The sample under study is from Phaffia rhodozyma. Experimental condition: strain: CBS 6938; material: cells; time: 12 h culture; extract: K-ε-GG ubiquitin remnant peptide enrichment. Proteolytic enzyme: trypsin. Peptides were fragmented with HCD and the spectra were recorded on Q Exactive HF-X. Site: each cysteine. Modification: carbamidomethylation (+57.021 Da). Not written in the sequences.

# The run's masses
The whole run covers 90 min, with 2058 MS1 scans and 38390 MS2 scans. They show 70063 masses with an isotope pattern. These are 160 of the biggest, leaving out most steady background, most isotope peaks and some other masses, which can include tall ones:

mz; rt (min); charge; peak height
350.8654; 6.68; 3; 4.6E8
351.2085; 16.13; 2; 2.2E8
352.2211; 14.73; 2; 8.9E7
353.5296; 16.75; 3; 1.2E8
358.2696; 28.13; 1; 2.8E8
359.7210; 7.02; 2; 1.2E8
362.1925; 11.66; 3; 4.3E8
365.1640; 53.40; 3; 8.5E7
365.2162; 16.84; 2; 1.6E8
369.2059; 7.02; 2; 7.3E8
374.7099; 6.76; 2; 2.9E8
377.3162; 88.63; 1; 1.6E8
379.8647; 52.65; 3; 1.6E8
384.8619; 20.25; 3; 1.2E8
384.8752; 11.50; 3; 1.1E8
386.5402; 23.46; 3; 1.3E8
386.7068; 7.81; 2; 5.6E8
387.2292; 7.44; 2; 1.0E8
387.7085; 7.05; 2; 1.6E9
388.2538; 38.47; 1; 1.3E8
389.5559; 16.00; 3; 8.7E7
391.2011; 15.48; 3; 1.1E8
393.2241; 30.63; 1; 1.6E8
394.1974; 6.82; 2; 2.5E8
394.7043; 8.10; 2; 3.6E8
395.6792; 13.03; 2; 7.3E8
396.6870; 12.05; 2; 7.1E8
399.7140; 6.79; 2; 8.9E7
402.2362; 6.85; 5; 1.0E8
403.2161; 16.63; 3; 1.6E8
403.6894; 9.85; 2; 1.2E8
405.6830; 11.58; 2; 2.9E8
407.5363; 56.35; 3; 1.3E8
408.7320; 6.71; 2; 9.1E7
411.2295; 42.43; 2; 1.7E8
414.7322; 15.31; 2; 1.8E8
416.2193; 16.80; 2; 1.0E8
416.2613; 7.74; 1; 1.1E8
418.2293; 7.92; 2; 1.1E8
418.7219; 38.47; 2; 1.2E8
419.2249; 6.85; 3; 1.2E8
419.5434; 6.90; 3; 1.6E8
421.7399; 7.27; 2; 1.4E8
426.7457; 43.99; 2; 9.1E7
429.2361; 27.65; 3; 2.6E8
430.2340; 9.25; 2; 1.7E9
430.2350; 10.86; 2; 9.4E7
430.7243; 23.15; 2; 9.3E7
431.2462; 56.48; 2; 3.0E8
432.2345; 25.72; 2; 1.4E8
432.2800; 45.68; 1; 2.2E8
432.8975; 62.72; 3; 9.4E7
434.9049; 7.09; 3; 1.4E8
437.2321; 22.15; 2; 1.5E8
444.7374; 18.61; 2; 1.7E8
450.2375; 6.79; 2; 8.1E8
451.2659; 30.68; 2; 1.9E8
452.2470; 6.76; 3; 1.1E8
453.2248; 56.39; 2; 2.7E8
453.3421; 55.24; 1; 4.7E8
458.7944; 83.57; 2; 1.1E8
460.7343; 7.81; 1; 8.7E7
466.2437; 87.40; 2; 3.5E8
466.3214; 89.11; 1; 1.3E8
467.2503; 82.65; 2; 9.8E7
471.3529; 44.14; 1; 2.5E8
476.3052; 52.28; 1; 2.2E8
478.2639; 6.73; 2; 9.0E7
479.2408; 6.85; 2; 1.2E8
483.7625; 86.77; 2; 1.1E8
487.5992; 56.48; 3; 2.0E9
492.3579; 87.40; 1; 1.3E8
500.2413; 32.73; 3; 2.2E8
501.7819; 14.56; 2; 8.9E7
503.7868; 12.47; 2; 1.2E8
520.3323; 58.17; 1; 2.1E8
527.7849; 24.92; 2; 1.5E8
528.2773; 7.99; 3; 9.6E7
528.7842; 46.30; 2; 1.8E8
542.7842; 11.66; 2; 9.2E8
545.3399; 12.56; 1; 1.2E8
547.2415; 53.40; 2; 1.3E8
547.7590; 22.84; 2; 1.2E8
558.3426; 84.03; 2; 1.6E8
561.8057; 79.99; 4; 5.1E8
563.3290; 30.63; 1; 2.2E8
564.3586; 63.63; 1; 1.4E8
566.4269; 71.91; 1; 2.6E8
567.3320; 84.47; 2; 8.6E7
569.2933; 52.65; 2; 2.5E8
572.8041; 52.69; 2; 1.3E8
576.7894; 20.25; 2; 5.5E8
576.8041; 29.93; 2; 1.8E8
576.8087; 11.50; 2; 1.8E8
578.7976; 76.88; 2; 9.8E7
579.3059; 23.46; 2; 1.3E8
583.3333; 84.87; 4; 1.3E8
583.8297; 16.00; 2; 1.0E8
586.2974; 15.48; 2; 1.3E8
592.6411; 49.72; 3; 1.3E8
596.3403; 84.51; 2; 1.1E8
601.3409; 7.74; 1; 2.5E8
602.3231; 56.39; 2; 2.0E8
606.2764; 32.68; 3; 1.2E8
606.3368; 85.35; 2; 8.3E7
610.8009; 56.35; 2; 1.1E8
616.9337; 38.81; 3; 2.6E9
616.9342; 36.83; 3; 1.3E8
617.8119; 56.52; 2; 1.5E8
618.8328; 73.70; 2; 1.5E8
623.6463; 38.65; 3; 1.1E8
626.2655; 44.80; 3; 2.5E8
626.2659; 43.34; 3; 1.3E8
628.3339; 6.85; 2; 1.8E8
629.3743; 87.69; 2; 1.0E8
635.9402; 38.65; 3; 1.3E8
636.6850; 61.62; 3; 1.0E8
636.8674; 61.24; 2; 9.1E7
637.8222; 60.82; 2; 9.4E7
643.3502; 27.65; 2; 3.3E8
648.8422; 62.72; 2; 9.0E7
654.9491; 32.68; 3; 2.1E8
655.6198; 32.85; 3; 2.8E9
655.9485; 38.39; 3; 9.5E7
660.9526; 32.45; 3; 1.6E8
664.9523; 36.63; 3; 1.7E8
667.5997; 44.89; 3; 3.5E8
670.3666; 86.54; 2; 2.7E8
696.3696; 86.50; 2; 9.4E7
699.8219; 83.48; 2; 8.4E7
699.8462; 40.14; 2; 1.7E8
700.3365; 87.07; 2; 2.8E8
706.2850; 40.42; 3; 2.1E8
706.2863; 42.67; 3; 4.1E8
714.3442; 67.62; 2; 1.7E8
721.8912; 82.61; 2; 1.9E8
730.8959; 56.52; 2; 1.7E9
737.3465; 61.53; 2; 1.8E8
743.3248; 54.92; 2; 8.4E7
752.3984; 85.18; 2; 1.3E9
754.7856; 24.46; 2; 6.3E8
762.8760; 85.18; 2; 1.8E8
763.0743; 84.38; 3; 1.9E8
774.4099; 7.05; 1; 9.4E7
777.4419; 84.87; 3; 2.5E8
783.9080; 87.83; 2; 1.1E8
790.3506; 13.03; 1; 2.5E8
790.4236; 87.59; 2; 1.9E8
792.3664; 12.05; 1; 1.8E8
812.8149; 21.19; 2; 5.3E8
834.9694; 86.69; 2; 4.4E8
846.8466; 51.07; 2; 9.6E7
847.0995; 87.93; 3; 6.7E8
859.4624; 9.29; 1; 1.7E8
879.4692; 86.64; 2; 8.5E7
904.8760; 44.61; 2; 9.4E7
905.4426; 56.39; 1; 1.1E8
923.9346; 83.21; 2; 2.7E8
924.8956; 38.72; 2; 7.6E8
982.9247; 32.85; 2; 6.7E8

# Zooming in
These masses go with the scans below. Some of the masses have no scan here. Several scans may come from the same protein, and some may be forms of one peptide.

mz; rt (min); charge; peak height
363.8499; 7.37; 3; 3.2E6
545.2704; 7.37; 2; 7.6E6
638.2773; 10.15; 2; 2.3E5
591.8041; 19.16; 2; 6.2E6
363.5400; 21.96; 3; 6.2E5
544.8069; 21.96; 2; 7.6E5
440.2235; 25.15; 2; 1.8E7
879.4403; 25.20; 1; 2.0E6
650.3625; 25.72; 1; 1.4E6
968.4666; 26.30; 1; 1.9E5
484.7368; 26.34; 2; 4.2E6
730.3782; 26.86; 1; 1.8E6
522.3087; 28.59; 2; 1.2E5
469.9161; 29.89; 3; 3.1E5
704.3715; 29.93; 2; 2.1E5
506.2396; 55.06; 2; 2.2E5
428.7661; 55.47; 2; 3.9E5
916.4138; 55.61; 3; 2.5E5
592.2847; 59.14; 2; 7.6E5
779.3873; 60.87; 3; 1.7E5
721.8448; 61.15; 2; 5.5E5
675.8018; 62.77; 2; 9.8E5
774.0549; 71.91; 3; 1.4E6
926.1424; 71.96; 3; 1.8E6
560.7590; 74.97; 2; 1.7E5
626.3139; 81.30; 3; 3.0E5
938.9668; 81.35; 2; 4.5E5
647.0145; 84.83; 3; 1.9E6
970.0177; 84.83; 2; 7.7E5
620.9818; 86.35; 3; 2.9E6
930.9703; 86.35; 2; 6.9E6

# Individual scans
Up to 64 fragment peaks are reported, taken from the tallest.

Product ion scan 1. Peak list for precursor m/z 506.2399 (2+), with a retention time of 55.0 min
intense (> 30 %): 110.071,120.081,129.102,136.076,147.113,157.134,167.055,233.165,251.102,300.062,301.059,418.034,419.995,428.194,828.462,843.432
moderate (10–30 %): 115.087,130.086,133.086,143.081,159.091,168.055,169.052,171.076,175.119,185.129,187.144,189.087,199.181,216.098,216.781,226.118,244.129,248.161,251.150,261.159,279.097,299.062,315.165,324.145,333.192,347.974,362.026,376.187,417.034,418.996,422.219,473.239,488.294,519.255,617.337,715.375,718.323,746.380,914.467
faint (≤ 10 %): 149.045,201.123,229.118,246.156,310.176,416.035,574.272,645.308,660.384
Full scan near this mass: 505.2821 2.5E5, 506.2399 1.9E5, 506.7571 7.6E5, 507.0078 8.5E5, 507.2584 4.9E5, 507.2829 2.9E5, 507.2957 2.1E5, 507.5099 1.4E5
Possible sequences:
- (carb)-LHCFYTK (0.65)
Protein: Ran protein binding protein (A0A0F7SEL9, Phaffia rhodozyma), if the peptide is right
Peak labels:
mz,ion
110.071,Imm-H
120.081,Imm-F
129.102,a1
130.086,y1-NH3
136.076,Imm-Y
147.113,y1
248.161,y2
428.194,y6²⁺
718.323,y5

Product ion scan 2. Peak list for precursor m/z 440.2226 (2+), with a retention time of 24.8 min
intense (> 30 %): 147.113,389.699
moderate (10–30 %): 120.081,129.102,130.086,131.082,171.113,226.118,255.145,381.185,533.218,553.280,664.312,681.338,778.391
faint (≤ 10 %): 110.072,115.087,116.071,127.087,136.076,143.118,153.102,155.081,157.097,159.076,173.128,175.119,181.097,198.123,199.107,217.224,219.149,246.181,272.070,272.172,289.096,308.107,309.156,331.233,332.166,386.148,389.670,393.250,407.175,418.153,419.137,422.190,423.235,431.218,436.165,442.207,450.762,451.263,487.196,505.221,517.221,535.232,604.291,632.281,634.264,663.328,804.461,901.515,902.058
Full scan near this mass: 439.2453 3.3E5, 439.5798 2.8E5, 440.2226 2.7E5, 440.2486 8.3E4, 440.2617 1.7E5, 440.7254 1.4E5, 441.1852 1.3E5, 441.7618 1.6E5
Possible sequences:
- TPQCFVK (0.99)
Protein: Ran protein binding protein (A0A0F7SEL9, Phaffia rhodozyma)
Peak labels:
mz,ion
120.081,Imm-F
129.102,y1-H2O
130.086,y1-NH3
147.113,y1
171.113,a2
181.097,b2-H2O
198.123,PQ-CO internal
199.107,b2
226.118,PQ internal
246.181,y2
289.096,QC internal
308.107,CF internal
309.156,b3-H2O
381.185,y6-NH3²⁺
386.148,PQC internal
389.699,y6²⁺
393.250,y3
407.175,CFV internal
431.218,precursor-H2O²⁺
436.165,QCF internal
487.196,b4
533.218,PQCF internal
535.232,QCFV internal
553.280,y4
634.264,b5
664.312,y5-NH3
681.338,y5
778.391,y6

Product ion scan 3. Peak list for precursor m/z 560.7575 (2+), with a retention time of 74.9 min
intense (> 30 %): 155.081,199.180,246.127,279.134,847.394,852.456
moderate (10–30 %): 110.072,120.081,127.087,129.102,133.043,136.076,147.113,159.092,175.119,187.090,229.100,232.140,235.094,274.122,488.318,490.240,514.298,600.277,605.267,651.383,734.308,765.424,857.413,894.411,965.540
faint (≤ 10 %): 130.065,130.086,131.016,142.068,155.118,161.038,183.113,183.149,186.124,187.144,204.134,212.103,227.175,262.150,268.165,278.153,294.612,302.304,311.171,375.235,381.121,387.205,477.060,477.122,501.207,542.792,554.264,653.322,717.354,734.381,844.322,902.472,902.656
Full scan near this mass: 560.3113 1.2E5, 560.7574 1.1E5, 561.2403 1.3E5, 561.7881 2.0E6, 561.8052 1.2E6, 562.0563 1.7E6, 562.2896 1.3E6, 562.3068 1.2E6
Possible sequences:
- CLLEDWER (0.99)
Protein: PolyC-binding proteins alphaCP-1 and related KH domain proteins (A0A0F7SSP8, Phaffia rhodozyma)
Peak labels:
mz,ion
133.043,a1
159.092,Imm-W
175.119,y1
246.127,a2
274.122,b2
387.205,b3
490.240,y3
605.267,y4
734.308,y5
847.394,y6
Another precursor seems to contribute: GPLSNYILSR, 2+, precursor 560.31. Ions: b2 155.081, y2 262.150, b3 268.165, y3 375.235, y4 488.318, y5 651.383, y6 765.424, y7 852.456, y8 965.540

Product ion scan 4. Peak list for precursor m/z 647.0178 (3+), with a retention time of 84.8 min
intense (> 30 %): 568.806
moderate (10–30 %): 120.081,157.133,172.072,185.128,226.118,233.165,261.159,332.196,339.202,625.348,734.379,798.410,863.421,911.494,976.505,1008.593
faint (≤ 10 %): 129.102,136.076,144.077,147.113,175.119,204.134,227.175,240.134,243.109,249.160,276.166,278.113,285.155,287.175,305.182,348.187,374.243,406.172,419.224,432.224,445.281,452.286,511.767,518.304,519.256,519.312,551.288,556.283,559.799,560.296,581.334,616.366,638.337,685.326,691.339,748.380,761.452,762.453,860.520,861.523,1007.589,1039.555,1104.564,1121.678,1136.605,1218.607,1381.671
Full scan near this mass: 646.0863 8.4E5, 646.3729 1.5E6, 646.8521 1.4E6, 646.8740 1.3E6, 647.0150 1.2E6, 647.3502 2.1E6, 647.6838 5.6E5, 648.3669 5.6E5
Possible sequences:
- ALFLLYNQLESEK(gg)TR (0.99)
Protein: PolyC-binding proteins alphaCP-1 and related KH domain proteins (A0A0F7SSP8, Phaffia rhodozyma)
Peak labels:
mz,ion
120.081,Imm-F
136.076,Imm-Y
157.133,a2
175.119,y1
185.128,b2
276.166,y2
332.196,b3
374.243,LFL internal
406.172,YNQ internal
445.281,b4
518.304,y3
519.256,LYNQ internal
691.339,y10²⁺
734.379,y5
863.421,y6
976.505,y7
1104.564,y8
1218.607,y9
1381.671,y10

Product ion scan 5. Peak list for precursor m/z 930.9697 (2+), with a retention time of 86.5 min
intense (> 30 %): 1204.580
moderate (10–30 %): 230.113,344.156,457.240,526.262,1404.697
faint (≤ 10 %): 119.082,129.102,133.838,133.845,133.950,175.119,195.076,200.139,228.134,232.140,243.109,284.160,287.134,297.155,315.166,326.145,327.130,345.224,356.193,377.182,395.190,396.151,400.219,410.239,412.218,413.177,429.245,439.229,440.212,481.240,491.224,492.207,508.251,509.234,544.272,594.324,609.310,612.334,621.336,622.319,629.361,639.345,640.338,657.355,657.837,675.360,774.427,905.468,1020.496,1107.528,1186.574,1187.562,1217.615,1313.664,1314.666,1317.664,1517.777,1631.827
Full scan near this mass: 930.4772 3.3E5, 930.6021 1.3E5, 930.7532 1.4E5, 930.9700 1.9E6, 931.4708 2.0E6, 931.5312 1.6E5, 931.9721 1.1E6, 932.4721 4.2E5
Possible sequences:
- TQNISIPSDMVGCIIGR (0.99)
Protein: PolyC-binding proteins alphaCP-1 and related KH domain proteins (A0A0F7SSP8, Phaffia rhodozyma)
Peak labels:
mz,ion
175.119,y1
200.139,NI-CO internal
228.134,NI internal
230.113,b2
232.140,y2
243.109,QN internal
297.155,NIS-H2O internal
315.166,NIS internal
326.145,b3-H2O
327.130,b3-NH3
344.156,b3
345.224,y3
356.193,QNI internal
429.245,a4
439.229,b4-H2O
440.212,b4-NH3
457.240,b4
526.262,b5-H2O
544.272,b5
629.361,a6
639.345,b6-H2O
657.355,b6
675.360,y6
774.427,y7
905.468,y8
1020.496,y9
1107.528,y10
1186.574,b11
1187.562,y11-NH3
1204.580,y11
1317.664,y12
1404.697,y13
1517.777,y14
1631.827,y15

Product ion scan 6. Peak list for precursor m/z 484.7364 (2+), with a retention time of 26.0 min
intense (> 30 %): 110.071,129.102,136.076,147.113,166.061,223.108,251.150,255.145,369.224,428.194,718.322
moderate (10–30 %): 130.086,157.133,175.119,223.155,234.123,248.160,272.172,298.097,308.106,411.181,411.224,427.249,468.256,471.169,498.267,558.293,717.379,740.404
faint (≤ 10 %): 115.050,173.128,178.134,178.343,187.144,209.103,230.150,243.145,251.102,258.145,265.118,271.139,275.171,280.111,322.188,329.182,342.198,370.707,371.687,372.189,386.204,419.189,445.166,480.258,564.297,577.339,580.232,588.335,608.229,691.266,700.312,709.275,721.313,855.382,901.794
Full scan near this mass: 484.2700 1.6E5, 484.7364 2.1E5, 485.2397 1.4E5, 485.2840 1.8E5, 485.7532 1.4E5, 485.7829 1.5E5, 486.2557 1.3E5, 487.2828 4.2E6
Possible sequences:
- LHCFYTK (0.99)
Protein: Ran protein binding protein (A0A0F7SEL9, Phaffia rhodozyma)
Peak labels:
mz,ion
110.071,Imm-H
129.102,y1-H2O
130.086,y1-NH3
136.076,Imm-Y
147.113,y1
223.155,a2
230.150,y2-H2O
248.160,y2
251.150,b2
265.118,YT internal
271.139,y4-NH3²⁺
280.111,CF-CO internal
298.097,HC internal
308.106,CF internal
411.181,b3
411.224,y3
419.189,y6-H2O²⁺
428.194,y6²⁺
445.166,HCF internal
471.169,CFY internal
558.293,y4
608.229,HCFY internal
700.312,y5-H2O
718.322,y5
721.313,b5
855.382,y6

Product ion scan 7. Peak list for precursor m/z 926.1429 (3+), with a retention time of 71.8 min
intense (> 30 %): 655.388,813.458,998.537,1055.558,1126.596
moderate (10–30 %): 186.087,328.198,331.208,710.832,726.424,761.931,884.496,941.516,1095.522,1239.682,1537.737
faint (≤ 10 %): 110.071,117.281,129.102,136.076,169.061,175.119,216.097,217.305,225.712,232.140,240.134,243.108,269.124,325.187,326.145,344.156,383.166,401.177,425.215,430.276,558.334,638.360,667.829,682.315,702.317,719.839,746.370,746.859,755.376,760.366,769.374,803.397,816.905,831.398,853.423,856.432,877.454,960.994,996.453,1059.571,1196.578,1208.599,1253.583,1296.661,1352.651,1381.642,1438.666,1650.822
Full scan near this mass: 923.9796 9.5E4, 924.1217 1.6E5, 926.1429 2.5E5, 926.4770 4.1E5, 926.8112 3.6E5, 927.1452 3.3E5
Possible sequences:
- GQGTVLYHPGAGGDAGVLAGGGASAPGAVVGR (0.99)
Protein: PolyC-binding proteins alphaCP-1 and related KH domain proteins (A0A0F7SSP8, Phaffia rhodozyma)
Peak labels:
mz,ion
110.071,Imm-H
136.076,Imm-Y
169.061,b2-NH3
175.119,y1
186.087,b2
216.097,GAS internal
232.140,y2
243.108,b3
325.187,PGAV internal
326.145,b4-H2O
328.198,y7²⁺
331.208,y3
344.156,b4
425.215,b5-H2O
430.276,y4
558.334,y6
638.360,y7-NH3
655.388,y7
682.315,b15-H2O²⁺
710.832,b16-H2O²⁺
719.839,b16²⁺
726.424,y8
760.366,b17-H2O²⁺
769.374,b17²⁺
813.458,y9
816.905,b18-H2O²⁺
856.432,b8
884.496,y10
941.516,y11
960.994,y24²⁺
998.537,y12
1055.558,y13
1126.596,y14
1239.682,y15
1381.642,b15
1438.666,b16
1537.737,b17
1650.822,b18

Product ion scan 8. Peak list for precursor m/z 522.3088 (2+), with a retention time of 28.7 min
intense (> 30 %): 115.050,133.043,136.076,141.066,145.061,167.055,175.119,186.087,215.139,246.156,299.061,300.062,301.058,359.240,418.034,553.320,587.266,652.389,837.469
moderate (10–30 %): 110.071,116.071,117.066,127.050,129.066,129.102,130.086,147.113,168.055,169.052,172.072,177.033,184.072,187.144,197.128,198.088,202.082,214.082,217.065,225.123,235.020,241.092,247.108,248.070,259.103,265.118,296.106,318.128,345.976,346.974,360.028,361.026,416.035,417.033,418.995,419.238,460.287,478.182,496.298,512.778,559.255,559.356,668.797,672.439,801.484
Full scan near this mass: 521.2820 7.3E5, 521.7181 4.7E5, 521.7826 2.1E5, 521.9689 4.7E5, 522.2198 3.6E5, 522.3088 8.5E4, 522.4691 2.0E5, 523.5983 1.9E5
Possible sequences:
- ELEIVK(gg)AK (0.90)
Protein: Ran protein binding protein (A0A0F7SEL9, Phaffia rhodozyma)
Peak labels:
mz,ion
129.102,y1-H2O
130.086,y1-NH3
147.113,y1
215.139,a2
225.123,b2-H2O
460.287,y3
559.356,y4
672.439,y5
801.484,y6

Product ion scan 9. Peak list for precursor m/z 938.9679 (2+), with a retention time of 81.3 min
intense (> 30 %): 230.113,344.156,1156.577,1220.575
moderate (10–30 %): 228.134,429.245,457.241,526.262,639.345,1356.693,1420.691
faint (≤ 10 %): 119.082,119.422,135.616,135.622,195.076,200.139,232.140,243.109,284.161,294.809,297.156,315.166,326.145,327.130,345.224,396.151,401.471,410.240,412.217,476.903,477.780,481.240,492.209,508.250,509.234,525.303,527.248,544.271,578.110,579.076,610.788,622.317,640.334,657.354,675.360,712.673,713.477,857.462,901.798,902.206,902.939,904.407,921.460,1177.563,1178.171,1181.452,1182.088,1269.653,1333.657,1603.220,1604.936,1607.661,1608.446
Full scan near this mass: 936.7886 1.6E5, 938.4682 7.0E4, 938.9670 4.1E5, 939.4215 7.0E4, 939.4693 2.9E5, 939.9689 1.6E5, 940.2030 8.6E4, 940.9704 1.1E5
Compared with scan 5, this peptide measures about 16.00 Da heavier. Shared peaks include that scan's b2, b3, b4, b5, b6, y2, y3 and y6. Moved by the same mass: that scan's y8 to 921.460, y11 to 1220.575, y12 to 1333.657, y13 to 1420.691.
Possible sequences:
- TQNISIPSDM(ox)VGCIIGR (0.99)
Protein: PolyC-binding proteins alphaCP-1 and related KH domain proteins (A0A0F7SSP8, Phaffia rhodozyma)
Peak labels:
mz,ion
200.139,NI-CO internal
228.134,NI internal
230.113,b2
232.140,y2
243.109,QN internal
297.156,NIS-H2O internal
315.166,NIS internal
326.145,b3-H2O
327.130,b3-NH3
344.156,b3
345.224,y3
429.245,a4
457.241,b4
526.262,b5-H2O
527.248,b5-NH3
544.271,b5
610.788,y11²⁺
639.345,b6-H2O
640.334,b6-NH3
657.354,b6
675.360,y6
857.462,y8-CH4SO
921.460,y8
1156.577,y11-CH4SO
1220.575,y11
1269.653,y12-CH4SO
1333.657,y12
1356.693,y13-CH4SO
1420.691,y13

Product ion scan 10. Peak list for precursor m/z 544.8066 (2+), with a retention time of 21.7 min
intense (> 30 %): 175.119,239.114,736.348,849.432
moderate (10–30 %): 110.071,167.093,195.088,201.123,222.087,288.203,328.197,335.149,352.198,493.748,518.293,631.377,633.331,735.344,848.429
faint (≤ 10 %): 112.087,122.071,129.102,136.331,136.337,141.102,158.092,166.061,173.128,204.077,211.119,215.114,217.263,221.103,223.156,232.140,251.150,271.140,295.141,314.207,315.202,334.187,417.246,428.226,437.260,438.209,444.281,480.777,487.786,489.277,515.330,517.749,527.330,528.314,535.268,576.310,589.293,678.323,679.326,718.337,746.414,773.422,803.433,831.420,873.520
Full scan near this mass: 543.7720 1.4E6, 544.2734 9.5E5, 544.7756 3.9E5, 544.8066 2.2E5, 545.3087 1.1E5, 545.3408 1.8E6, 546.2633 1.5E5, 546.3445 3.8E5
Possible sequences:
- AGSK(gg)ITEIR (0.90)
Protein: PolyC-binding proteins alphaCP-1 and related KH domain proteins (A0A0F7SSP8, Phaffia rhodozyma)
Peak labels:
mz,ion
112.087,Imm-R-NH3
158.092,y1-NH3
175.119,y1
288.203,y2
417.246,y3
437.260,y6²⁺
480.777,y7²⁺
518.293,y4
631.377,y5
873.520,y6

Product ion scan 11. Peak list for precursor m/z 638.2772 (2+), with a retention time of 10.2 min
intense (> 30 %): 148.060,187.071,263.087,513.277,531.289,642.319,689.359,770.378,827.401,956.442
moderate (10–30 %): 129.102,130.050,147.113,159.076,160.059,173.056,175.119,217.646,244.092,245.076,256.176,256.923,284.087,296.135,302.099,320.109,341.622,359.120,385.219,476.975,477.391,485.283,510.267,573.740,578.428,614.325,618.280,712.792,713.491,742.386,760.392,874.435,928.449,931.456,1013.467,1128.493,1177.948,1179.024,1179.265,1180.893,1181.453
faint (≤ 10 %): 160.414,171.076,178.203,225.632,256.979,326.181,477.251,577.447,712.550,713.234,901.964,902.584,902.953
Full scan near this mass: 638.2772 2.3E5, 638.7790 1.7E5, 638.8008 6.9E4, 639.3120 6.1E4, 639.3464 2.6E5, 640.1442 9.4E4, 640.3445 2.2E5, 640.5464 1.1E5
Possible sequences:
- RVEGAEQGEGDE (0.99)
Protein: PolyC-binding proteins alphaCP-1 and related KH domain proteins (A0A0F7SSP8, Phaffia rhodozyma)
Peak labels:
mz,ion
130.050,y1-H2O
148.060,y1
159.076,EG-CO internal
173.056,GD internal
187.071,EG internal
244.092,GEG internal
245.076,y2-H2O
256.176,b2
263.087,y2
302.099,y3-H2O
320.109,y3
359.120,GEGD internal
385.219,b3
485.283,a5
513.277,b5
614.325,a6
642.319,b6
742.386,a7
770.378,b7
827.401,b8
928.449,a9
956.442,b9
1013.467,b10
1128.493,b11

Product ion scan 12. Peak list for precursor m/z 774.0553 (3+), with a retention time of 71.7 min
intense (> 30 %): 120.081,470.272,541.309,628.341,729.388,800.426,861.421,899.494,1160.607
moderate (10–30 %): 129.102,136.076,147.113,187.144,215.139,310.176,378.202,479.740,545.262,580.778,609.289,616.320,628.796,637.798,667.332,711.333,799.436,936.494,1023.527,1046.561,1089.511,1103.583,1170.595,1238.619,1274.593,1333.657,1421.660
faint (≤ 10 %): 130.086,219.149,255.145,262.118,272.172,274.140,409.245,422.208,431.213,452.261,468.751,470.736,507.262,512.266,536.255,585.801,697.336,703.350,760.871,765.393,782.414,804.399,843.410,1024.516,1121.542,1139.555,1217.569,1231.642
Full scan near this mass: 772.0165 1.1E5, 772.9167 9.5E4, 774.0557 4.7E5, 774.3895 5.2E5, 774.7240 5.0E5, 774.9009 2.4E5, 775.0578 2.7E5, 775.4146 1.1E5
Possible sequences:
- RPSAGFSTGPMAGGFVATSAPTPR (0.99)
Protein: PolyC-binding proteins alphaCP-1 and related KH domain proteins (A0A0F7SSP8, Phaffia rhodozyma)
Peak labels:
mz,ion
120.081,Imm-F
255.145,y2-NH3
262.118,GGF internal
272.172,y2
422.208,b9-H2O²⁺
431.213,b9²⁺
452.261,y4-H2O
470.272,y4
470.736,b10-H2O²⁺
479.740,b10²⁺
536.255,b11-H2O²⁺
541.309,y5
545.262,b11²⁺
580.778,b12²⁺
609.289,b13²⁺
616.320,b6
628.341,y6
628.796,b14-H2O²⁺
637.798,b14²⁺
703.350,b7
711.333,b15²⁺
729.388,y7
760.871,b16²⁺
782.414,y8-H2O
800.426,y8
804.399,b8
843.410,b9-H2O
861.421,b9
899.494,y9
1046.561,y10
1089.511,b11
1103.583,y11
1160.607,y12
1217.569,b13
1231.642,y13
1274.593,b14
1421.660,b15

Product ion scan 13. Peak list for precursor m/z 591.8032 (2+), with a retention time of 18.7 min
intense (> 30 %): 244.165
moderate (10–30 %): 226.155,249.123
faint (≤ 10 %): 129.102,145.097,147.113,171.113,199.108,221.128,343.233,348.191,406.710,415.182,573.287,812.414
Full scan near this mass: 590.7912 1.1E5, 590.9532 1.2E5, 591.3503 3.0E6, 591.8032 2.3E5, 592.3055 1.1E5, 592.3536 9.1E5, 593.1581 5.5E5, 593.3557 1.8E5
Possible sequences:
- TAPTPAAPAEEK (0.90)
Protein: Ran protein binding protein (A0A0F7SEL9, Phaffia rhodozyma)
Peak labels:
mz,ion
129.102,y1-H2O
145.097,a2
147.113,y1
406.710,y8²⁺
573.287,y5
812.414,y8

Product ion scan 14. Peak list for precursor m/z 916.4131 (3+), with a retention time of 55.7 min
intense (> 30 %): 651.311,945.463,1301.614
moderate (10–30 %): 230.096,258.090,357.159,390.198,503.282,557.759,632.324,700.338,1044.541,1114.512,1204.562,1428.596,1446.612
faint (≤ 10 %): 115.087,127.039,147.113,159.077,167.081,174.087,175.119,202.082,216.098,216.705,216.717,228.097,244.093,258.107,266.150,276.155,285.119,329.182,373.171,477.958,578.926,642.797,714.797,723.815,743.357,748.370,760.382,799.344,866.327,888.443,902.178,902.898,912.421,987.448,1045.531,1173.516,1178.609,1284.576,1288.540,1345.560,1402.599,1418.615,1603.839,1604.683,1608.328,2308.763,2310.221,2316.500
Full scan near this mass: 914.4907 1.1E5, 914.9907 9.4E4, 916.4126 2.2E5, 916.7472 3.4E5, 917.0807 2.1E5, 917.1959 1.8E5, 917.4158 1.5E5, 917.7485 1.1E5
Possible sequences:
- NSTFIHGTEGEDGTPCVGQQEINEK (0.99)
Protein: Ran protein binding protein (A0A0F7SEL9, Phaffia rhodozyma)
Peak labels:
mz,ion
147.113,y1
159.077,GT internal
174.087,a2
202.082,b2
216.098,NE-CO internal
230.096,PC-CO internal
244.093,NE internal
258.090,PC internal
258.107,QE internal
276.155,y2
285.119,b3-H2O
357.159,PCV internal
373.171,y3-NH3
390.198,y3
503.282,y4
632.324,y5
642.797,y11-NH3²⁺
651.311,y11²⁺
700.338,b6
714.797,b14-H2O²⁺
723.815,b14²⁺
743.357,y6-NH3
760.382,y6
888.443,y7
945.463,y8
987.448,b9
1044.541,y9
1173.516,b11
1204.562,y10
1284.576,y11-NH3
1288.540,b12
1301.614,y11
1345.560,b13
1418.615,a14
1428.596,b14-H2O
1446.612,b14

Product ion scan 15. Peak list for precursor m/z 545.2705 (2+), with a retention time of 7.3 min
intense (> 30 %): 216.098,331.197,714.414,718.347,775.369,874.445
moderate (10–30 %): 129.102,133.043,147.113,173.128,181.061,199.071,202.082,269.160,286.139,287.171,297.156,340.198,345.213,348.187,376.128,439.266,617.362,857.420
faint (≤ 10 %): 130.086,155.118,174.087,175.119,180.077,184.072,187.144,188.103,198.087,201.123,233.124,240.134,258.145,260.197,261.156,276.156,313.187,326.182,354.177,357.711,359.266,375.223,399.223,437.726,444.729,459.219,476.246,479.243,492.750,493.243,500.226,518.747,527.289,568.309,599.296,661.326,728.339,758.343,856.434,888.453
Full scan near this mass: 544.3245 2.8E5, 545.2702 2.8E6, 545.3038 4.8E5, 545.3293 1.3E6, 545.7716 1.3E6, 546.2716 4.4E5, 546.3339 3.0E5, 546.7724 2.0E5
Possible sequences:
- GGSLGGGQQSGGK (0.99)
Protein: Ran protein binding protein (A0A0F7SEL9, Phaffia rhodozyma)
Peak labels:
mz,ion
129.102,y1-H2O
130.086,y1-NH3
147.113,y1
174.087,a3
184.072,b3-H2O
202.082,b3
240.134,GSL-H2O internal
258.145,GSL internal
261.156,y3
297.156,b4-H2O
348.187,y4
354.177,b5-H2O
444.729,y10²⁺
459.219,y5-NH3
476.246,y5
479.243,y11-H2O²⁺
661.326,y7
718.347,y8
758.343,y9-NH3
775.369,y9
888.453,y10

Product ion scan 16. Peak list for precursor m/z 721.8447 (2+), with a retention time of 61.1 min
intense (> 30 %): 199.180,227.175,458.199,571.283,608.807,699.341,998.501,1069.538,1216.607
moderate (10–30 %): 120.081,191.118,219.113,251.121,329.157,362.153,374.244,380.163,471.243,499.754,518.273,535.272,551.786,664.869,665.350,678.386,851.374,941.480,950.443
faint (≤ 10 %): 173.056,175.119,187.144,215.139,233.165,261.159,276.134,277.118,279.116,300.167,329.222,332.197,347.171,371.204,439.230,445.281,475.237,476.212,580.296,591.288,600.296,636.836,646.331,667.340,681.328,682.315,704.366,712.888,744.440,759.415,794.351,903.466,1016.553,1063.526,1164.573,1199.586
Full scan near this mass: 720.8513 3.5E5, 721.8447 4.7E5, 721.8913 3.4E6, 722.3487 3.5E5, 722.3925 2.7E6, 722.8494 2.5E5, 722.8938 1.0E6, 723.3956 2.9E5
Possible sequences:
- MFTIVGTSESNEK (0.90)
Protein: PolyC-binding proteins alphaCP-1 and related KH domain proteins (A0A0F7SSP8, Phaffia rhodozyma)
Peak labels:
mz,ion
120.081,Imm-F
251.121,a2
279.116,b2
362.153,b3-H2O
380.163,b3
475.237,b4-H2O
794.351,y7
851.374,y8
950.443,y9
1063.526,y10
1164.573,y11

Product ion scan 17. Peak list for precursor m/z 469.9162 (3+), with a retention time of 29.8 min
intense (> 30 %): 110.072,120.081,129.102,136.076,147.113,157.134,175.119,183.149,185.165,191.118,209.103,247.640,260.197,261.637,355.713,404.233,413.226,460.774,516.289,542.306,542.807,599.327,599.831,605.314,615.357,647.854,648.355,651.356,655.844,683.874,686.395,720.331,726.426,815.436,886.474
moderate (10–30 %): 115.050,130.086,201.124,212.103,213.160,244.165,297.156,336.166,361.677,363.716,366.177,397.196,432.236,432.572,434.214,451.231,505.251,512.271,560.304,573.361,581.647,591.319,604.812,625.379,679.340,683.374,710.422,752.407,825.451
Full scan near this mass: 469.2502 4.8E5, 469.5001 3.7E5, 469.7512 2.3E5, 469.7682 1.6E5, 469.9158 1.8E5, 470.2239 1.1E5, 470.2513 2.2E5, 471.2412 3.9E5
Possible sequences:
- PLSSHAEAVNNIR (0.99)
Protein: Ran protein binding protein (A0A0F7SEL9, Phaffia rhodozyma)
Peak labels:
mz,ion
110.072,Imm-H
175.119,y1
183.149,a2
261.637,b5²⁺
297.156,b6²⁺
361.677,b7²⁺
397.196,b8²⁺
512.271,y9²⁺
516.289,y4
615.357,y5
655.844,y12²⁺
686.395,y6
815.436,y7
886.474,y8

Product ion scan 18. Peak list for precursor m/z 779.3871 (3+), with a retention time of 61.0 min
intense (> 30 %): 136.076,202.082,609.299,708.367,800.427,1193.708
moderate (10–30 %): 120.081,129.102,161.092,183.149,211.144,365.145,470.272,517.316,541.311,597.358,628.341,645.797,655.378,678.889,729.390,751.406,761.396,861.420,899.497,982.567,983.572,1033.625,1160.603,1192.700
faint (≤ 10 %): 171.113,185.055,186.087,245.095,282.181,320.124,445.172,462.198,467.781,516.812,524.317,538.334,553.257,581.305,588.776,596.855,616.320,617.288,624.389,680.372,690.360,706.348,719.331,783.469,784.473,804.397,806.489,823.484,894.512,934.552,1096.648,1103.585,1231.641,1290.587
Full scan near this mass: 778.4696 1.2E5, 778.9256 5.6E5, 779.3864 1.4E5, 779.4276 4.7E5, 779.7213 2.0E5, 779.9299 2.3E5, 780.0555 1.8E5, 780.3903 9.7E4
Compared with scan 12, this peptide measures about 16.00 Da heavier. Shared peaks include that scan's y5, y6, y7, y8, y9, y11, y12 and y13. Shifted by that mass, divided by the ion's charge: that scan's b11²⁺ to 553.257, b12²⁺ to 588.776, b13²⁺ to 617.288, b14 to 1290.587, b14²⁺ to 645.797.
Possible sequences:
- RPSAGFSTGPM(ox)AGGFVATSAPTPR (0.99)
Protein: PolyC-binding proteins alphaCP-1 and related KH domain proteins (A0A0F7SSP8, Phaffia rhodozyma)
Peak labels:
mz,ion
120.081,Imm-F
186.087,AGG internal
470.272,y4
541.311,y5
553.257,b11²⁺
588.776,b12²⁺
616.320,b6
617.288,b13²⁺
628.341,y6
645.797,b14²⁺
719.331,b15²⁺
729.390,y7
800.427,y8
804.397,b8
861.420,b9
899.497,y9
1103.585,y11
1160.603,y12
1231.641,y13
1290.587,b14

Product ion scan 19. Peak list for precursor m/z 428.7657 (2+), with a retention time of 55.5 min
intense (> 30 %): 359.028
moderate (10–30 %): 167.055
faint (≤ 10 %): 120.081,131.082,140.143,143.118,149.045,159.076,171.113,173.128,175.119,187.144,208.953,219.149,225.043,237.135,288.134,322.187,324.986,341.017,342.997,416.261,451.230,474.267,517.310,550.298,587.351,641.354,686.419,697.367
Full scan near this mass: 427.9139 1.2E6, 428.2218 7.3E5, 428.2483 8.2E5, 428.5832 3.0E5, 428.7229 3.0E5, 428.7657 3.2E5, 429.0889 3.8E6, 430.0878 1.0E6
Possible sequences:
- VAVLEIGR (0.90)
Protein: PolyC-binding proteins alphaCP-1 and related KH domain proteins (A0A0F7SSP8, Phaffia rhodozyma)
Peak labels:
mz,ion
143.118,a2
171.113,b2
175.119,y1
474.267,y4
587.351,y5
686.419,y6

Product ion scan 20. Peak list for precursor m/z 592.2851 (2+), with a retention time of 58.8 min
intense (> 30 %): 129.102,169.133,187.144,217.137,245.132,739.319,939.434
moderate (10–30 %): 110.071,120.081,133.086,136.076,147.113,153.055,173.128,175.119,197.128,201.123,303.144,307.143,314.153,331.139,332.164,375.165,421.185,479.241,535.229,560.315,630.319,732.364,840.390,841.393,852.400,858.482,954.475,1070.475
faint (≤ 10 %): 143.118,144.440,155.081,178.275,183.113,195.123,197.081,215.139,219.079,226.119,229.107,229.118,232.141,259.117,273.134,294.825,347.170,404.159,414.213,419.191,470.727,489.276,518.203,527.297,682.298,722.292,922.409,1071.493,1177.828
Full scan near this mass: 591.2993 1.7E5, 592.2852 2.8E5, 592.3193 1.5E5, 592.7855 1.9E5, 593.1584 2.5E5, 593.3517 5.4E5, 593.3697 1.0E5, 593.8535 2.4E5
Possible sequences:
- IMSIGFNNCK (0.99)
Protein: Ran protein binding protein (A0A0F7SEL9, Phaffia rhodozyma)
Peak labels:
mz,ion
120.081,Imm-F
129.102,y1-H2O
147.113,y1
173.128,SI-CO internal
183.113,SI-H2O internal
201.123,SI internal
217.137,a2
219.079,MS internal
245.132,b2
307.143,y2
314.153,b3-H2O
332.164,b3
404.159,y3-NH3
421.185,y3
518.203,y4-NH3
535.229,y4
682.298,y5
722.292,y6-NH3
739.319,y6
852.400,y7
922.409,y8-NH3
939.434,y8
1070.475,y9

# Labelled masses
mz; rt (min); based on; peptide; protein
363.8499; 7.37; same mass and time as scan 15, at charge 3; GGSLGGGQQSGGK; Ran protein binding protein (A0A0F7SEL9)
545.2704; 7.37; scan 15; GGSLGGGQQSGGK; Ran protein binding protein (A0A0F7SEL9)
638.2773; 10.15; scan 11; RVEGAEQGEGDE; PolyC-binding proteins alphaCP-1 and related KH domain proteins (A0A0F7SSP8)
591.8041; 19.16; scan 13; TAPTPAAPAEEK; Ran protein binding protein (A0A0F7SEL9)
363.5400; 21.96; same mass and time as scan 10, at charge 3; AGSK(gg)ITEIR; PolyC-binding proteins alphaCP-1 and related KH domain proteins (A0A0F7SSP8)
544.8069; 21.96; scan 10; AGSK(gg)ITEIR; PolyC-binding proteins alphaCP-1 and related KH domain proteins (A0A0F7SSP8)
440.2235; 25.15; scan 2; TPQCFVK; Ran protein binding protein (A0A0F7SEL9)
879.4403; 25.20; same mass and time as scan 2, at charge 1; TPQCFVK; Ran protein binding protein (A0A0F7SEL9)
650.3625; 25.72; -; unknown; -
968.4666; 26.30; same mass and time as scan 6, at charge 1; LHCFYTK; Ran protein binding protein (A0A0F7SEL9)
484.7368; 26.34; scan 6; LHCFYTK; Ran protein binding protein (A0A0F7SEL9)
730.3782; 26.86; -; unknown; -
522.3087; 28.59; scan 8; ELEIVK(gg)AK; Ran protein binding protein (A0A0F7SEL9)
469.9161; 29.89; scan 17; PLSSHAEAVNNIR; Ran protein binding protein (A0A0F7SEL9)
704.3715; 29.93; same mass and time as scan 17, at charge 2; PLSSHAEAVNNIR; Ran protein binding protein (A0A0F7SEL9)
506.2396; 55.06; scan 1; (carb)-LHCFYTK (uncertain); Ran protein binding protein (A0A0F7SEL9), if the peptide is right
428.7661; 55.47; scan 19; VAVLEIGR; PolyC-binding proteins alphaCP-1 and related KH domain proteins (A0A0F7SSP8)
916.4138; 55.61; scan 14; NSTFIHGTEGEDGTPCVGQQEINEK; Ran protein binding protein (A0A0F7SEL9)
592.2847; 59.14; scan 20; IMSIGFNNCK; Ran protein binding protein (A0A0F7SEL9)
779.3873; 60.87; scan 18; RPSAGFSTGPM(ox)AGGFVATSAPTPR; PolyC-binding proteins alphaCP-1 and related KH domain proteins (A0A0F7SSP8)
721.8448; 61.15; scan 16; MFTIVGTSESNEK; PolyC-binding proteins alphaCP-1 and related KH domain proteins (A0A0F7SSP8)
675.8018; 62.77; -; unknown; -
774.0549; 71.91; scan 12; RPSAGFSTGPMAGGFVATSAPTPR; PolyC-binding proteins alphaCP-1 and related KH domain proteins (A0A0F7SSP8)
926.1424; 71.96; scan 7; GQGTVLYHPGAGGDAGVLAGGGASAPGAVVGR; PolyC-binding proteins alphaCP-1 and related KH domain proteins (A0A0F7SSP8)
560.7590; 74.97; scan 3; CLLEDWER; PolyC-binding proteins alphaCP-1 and related KH domain proteins (A0A0F7SSP8)
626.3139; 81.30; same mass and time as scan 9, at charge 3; TQNISIPSDM(ox)VGCIIGR; PolyC-binding proteins alphaCP-1 and related KH domain proteins (A0A0F7SSP8)
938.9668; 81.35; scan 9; TQNISIPSDM(ox)VGCIIGR; PolyC-binding proteins alphaCP-1 and related KH domain proteins (A0A0F7SSP8)
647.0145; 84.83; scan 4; ALFLLYNQLESEK(gg)TR; PolyC-binding proteins alphaCP-1 and related KH domain proteins (A0A0F7SSP8)
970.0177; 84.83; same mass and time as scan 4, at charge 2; ALFLLYNQLESEK(gg)TR; PolyC-binding proteins alphaCP-1 and related KH domain proteins (A0A0F7SSP8)
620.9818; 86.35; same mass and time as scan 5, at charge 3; TQNISIPSDMVGCIIGR; PolyC-binding proteins alphaCP-1 and related KH domain proteins (A0A0F7SSP8)
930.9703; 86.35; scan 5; TQNISIPSDMVGCIIGR; PolyC-binding proteins alphaCP-1 and related KH domain proteins (A0A0F7SSP8)

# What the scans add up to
- Scans 2, 6, 8, 13, 14, 15, 17 and 20: 8 peptides of Ran protein binding protein (A0A0F7SEL9, Phaffia rhodozyma). These scans cover residues 56-97, 280-291, 381-400, 430-437 and 501-513 of its 556 residues. Scan 1 may belong here too.
- Scans 3, 4, 5, 7, 9, 10, 11, 12, 16, 18 and 19: 9 peptides of PolyC-binding proteins alphaCP-1 and related KH domain proteins (A0A0F7SSP8, Phaffia rhodozyma). These scans cover residues 27-98, 130-155 and 176-215 of its 215 residues.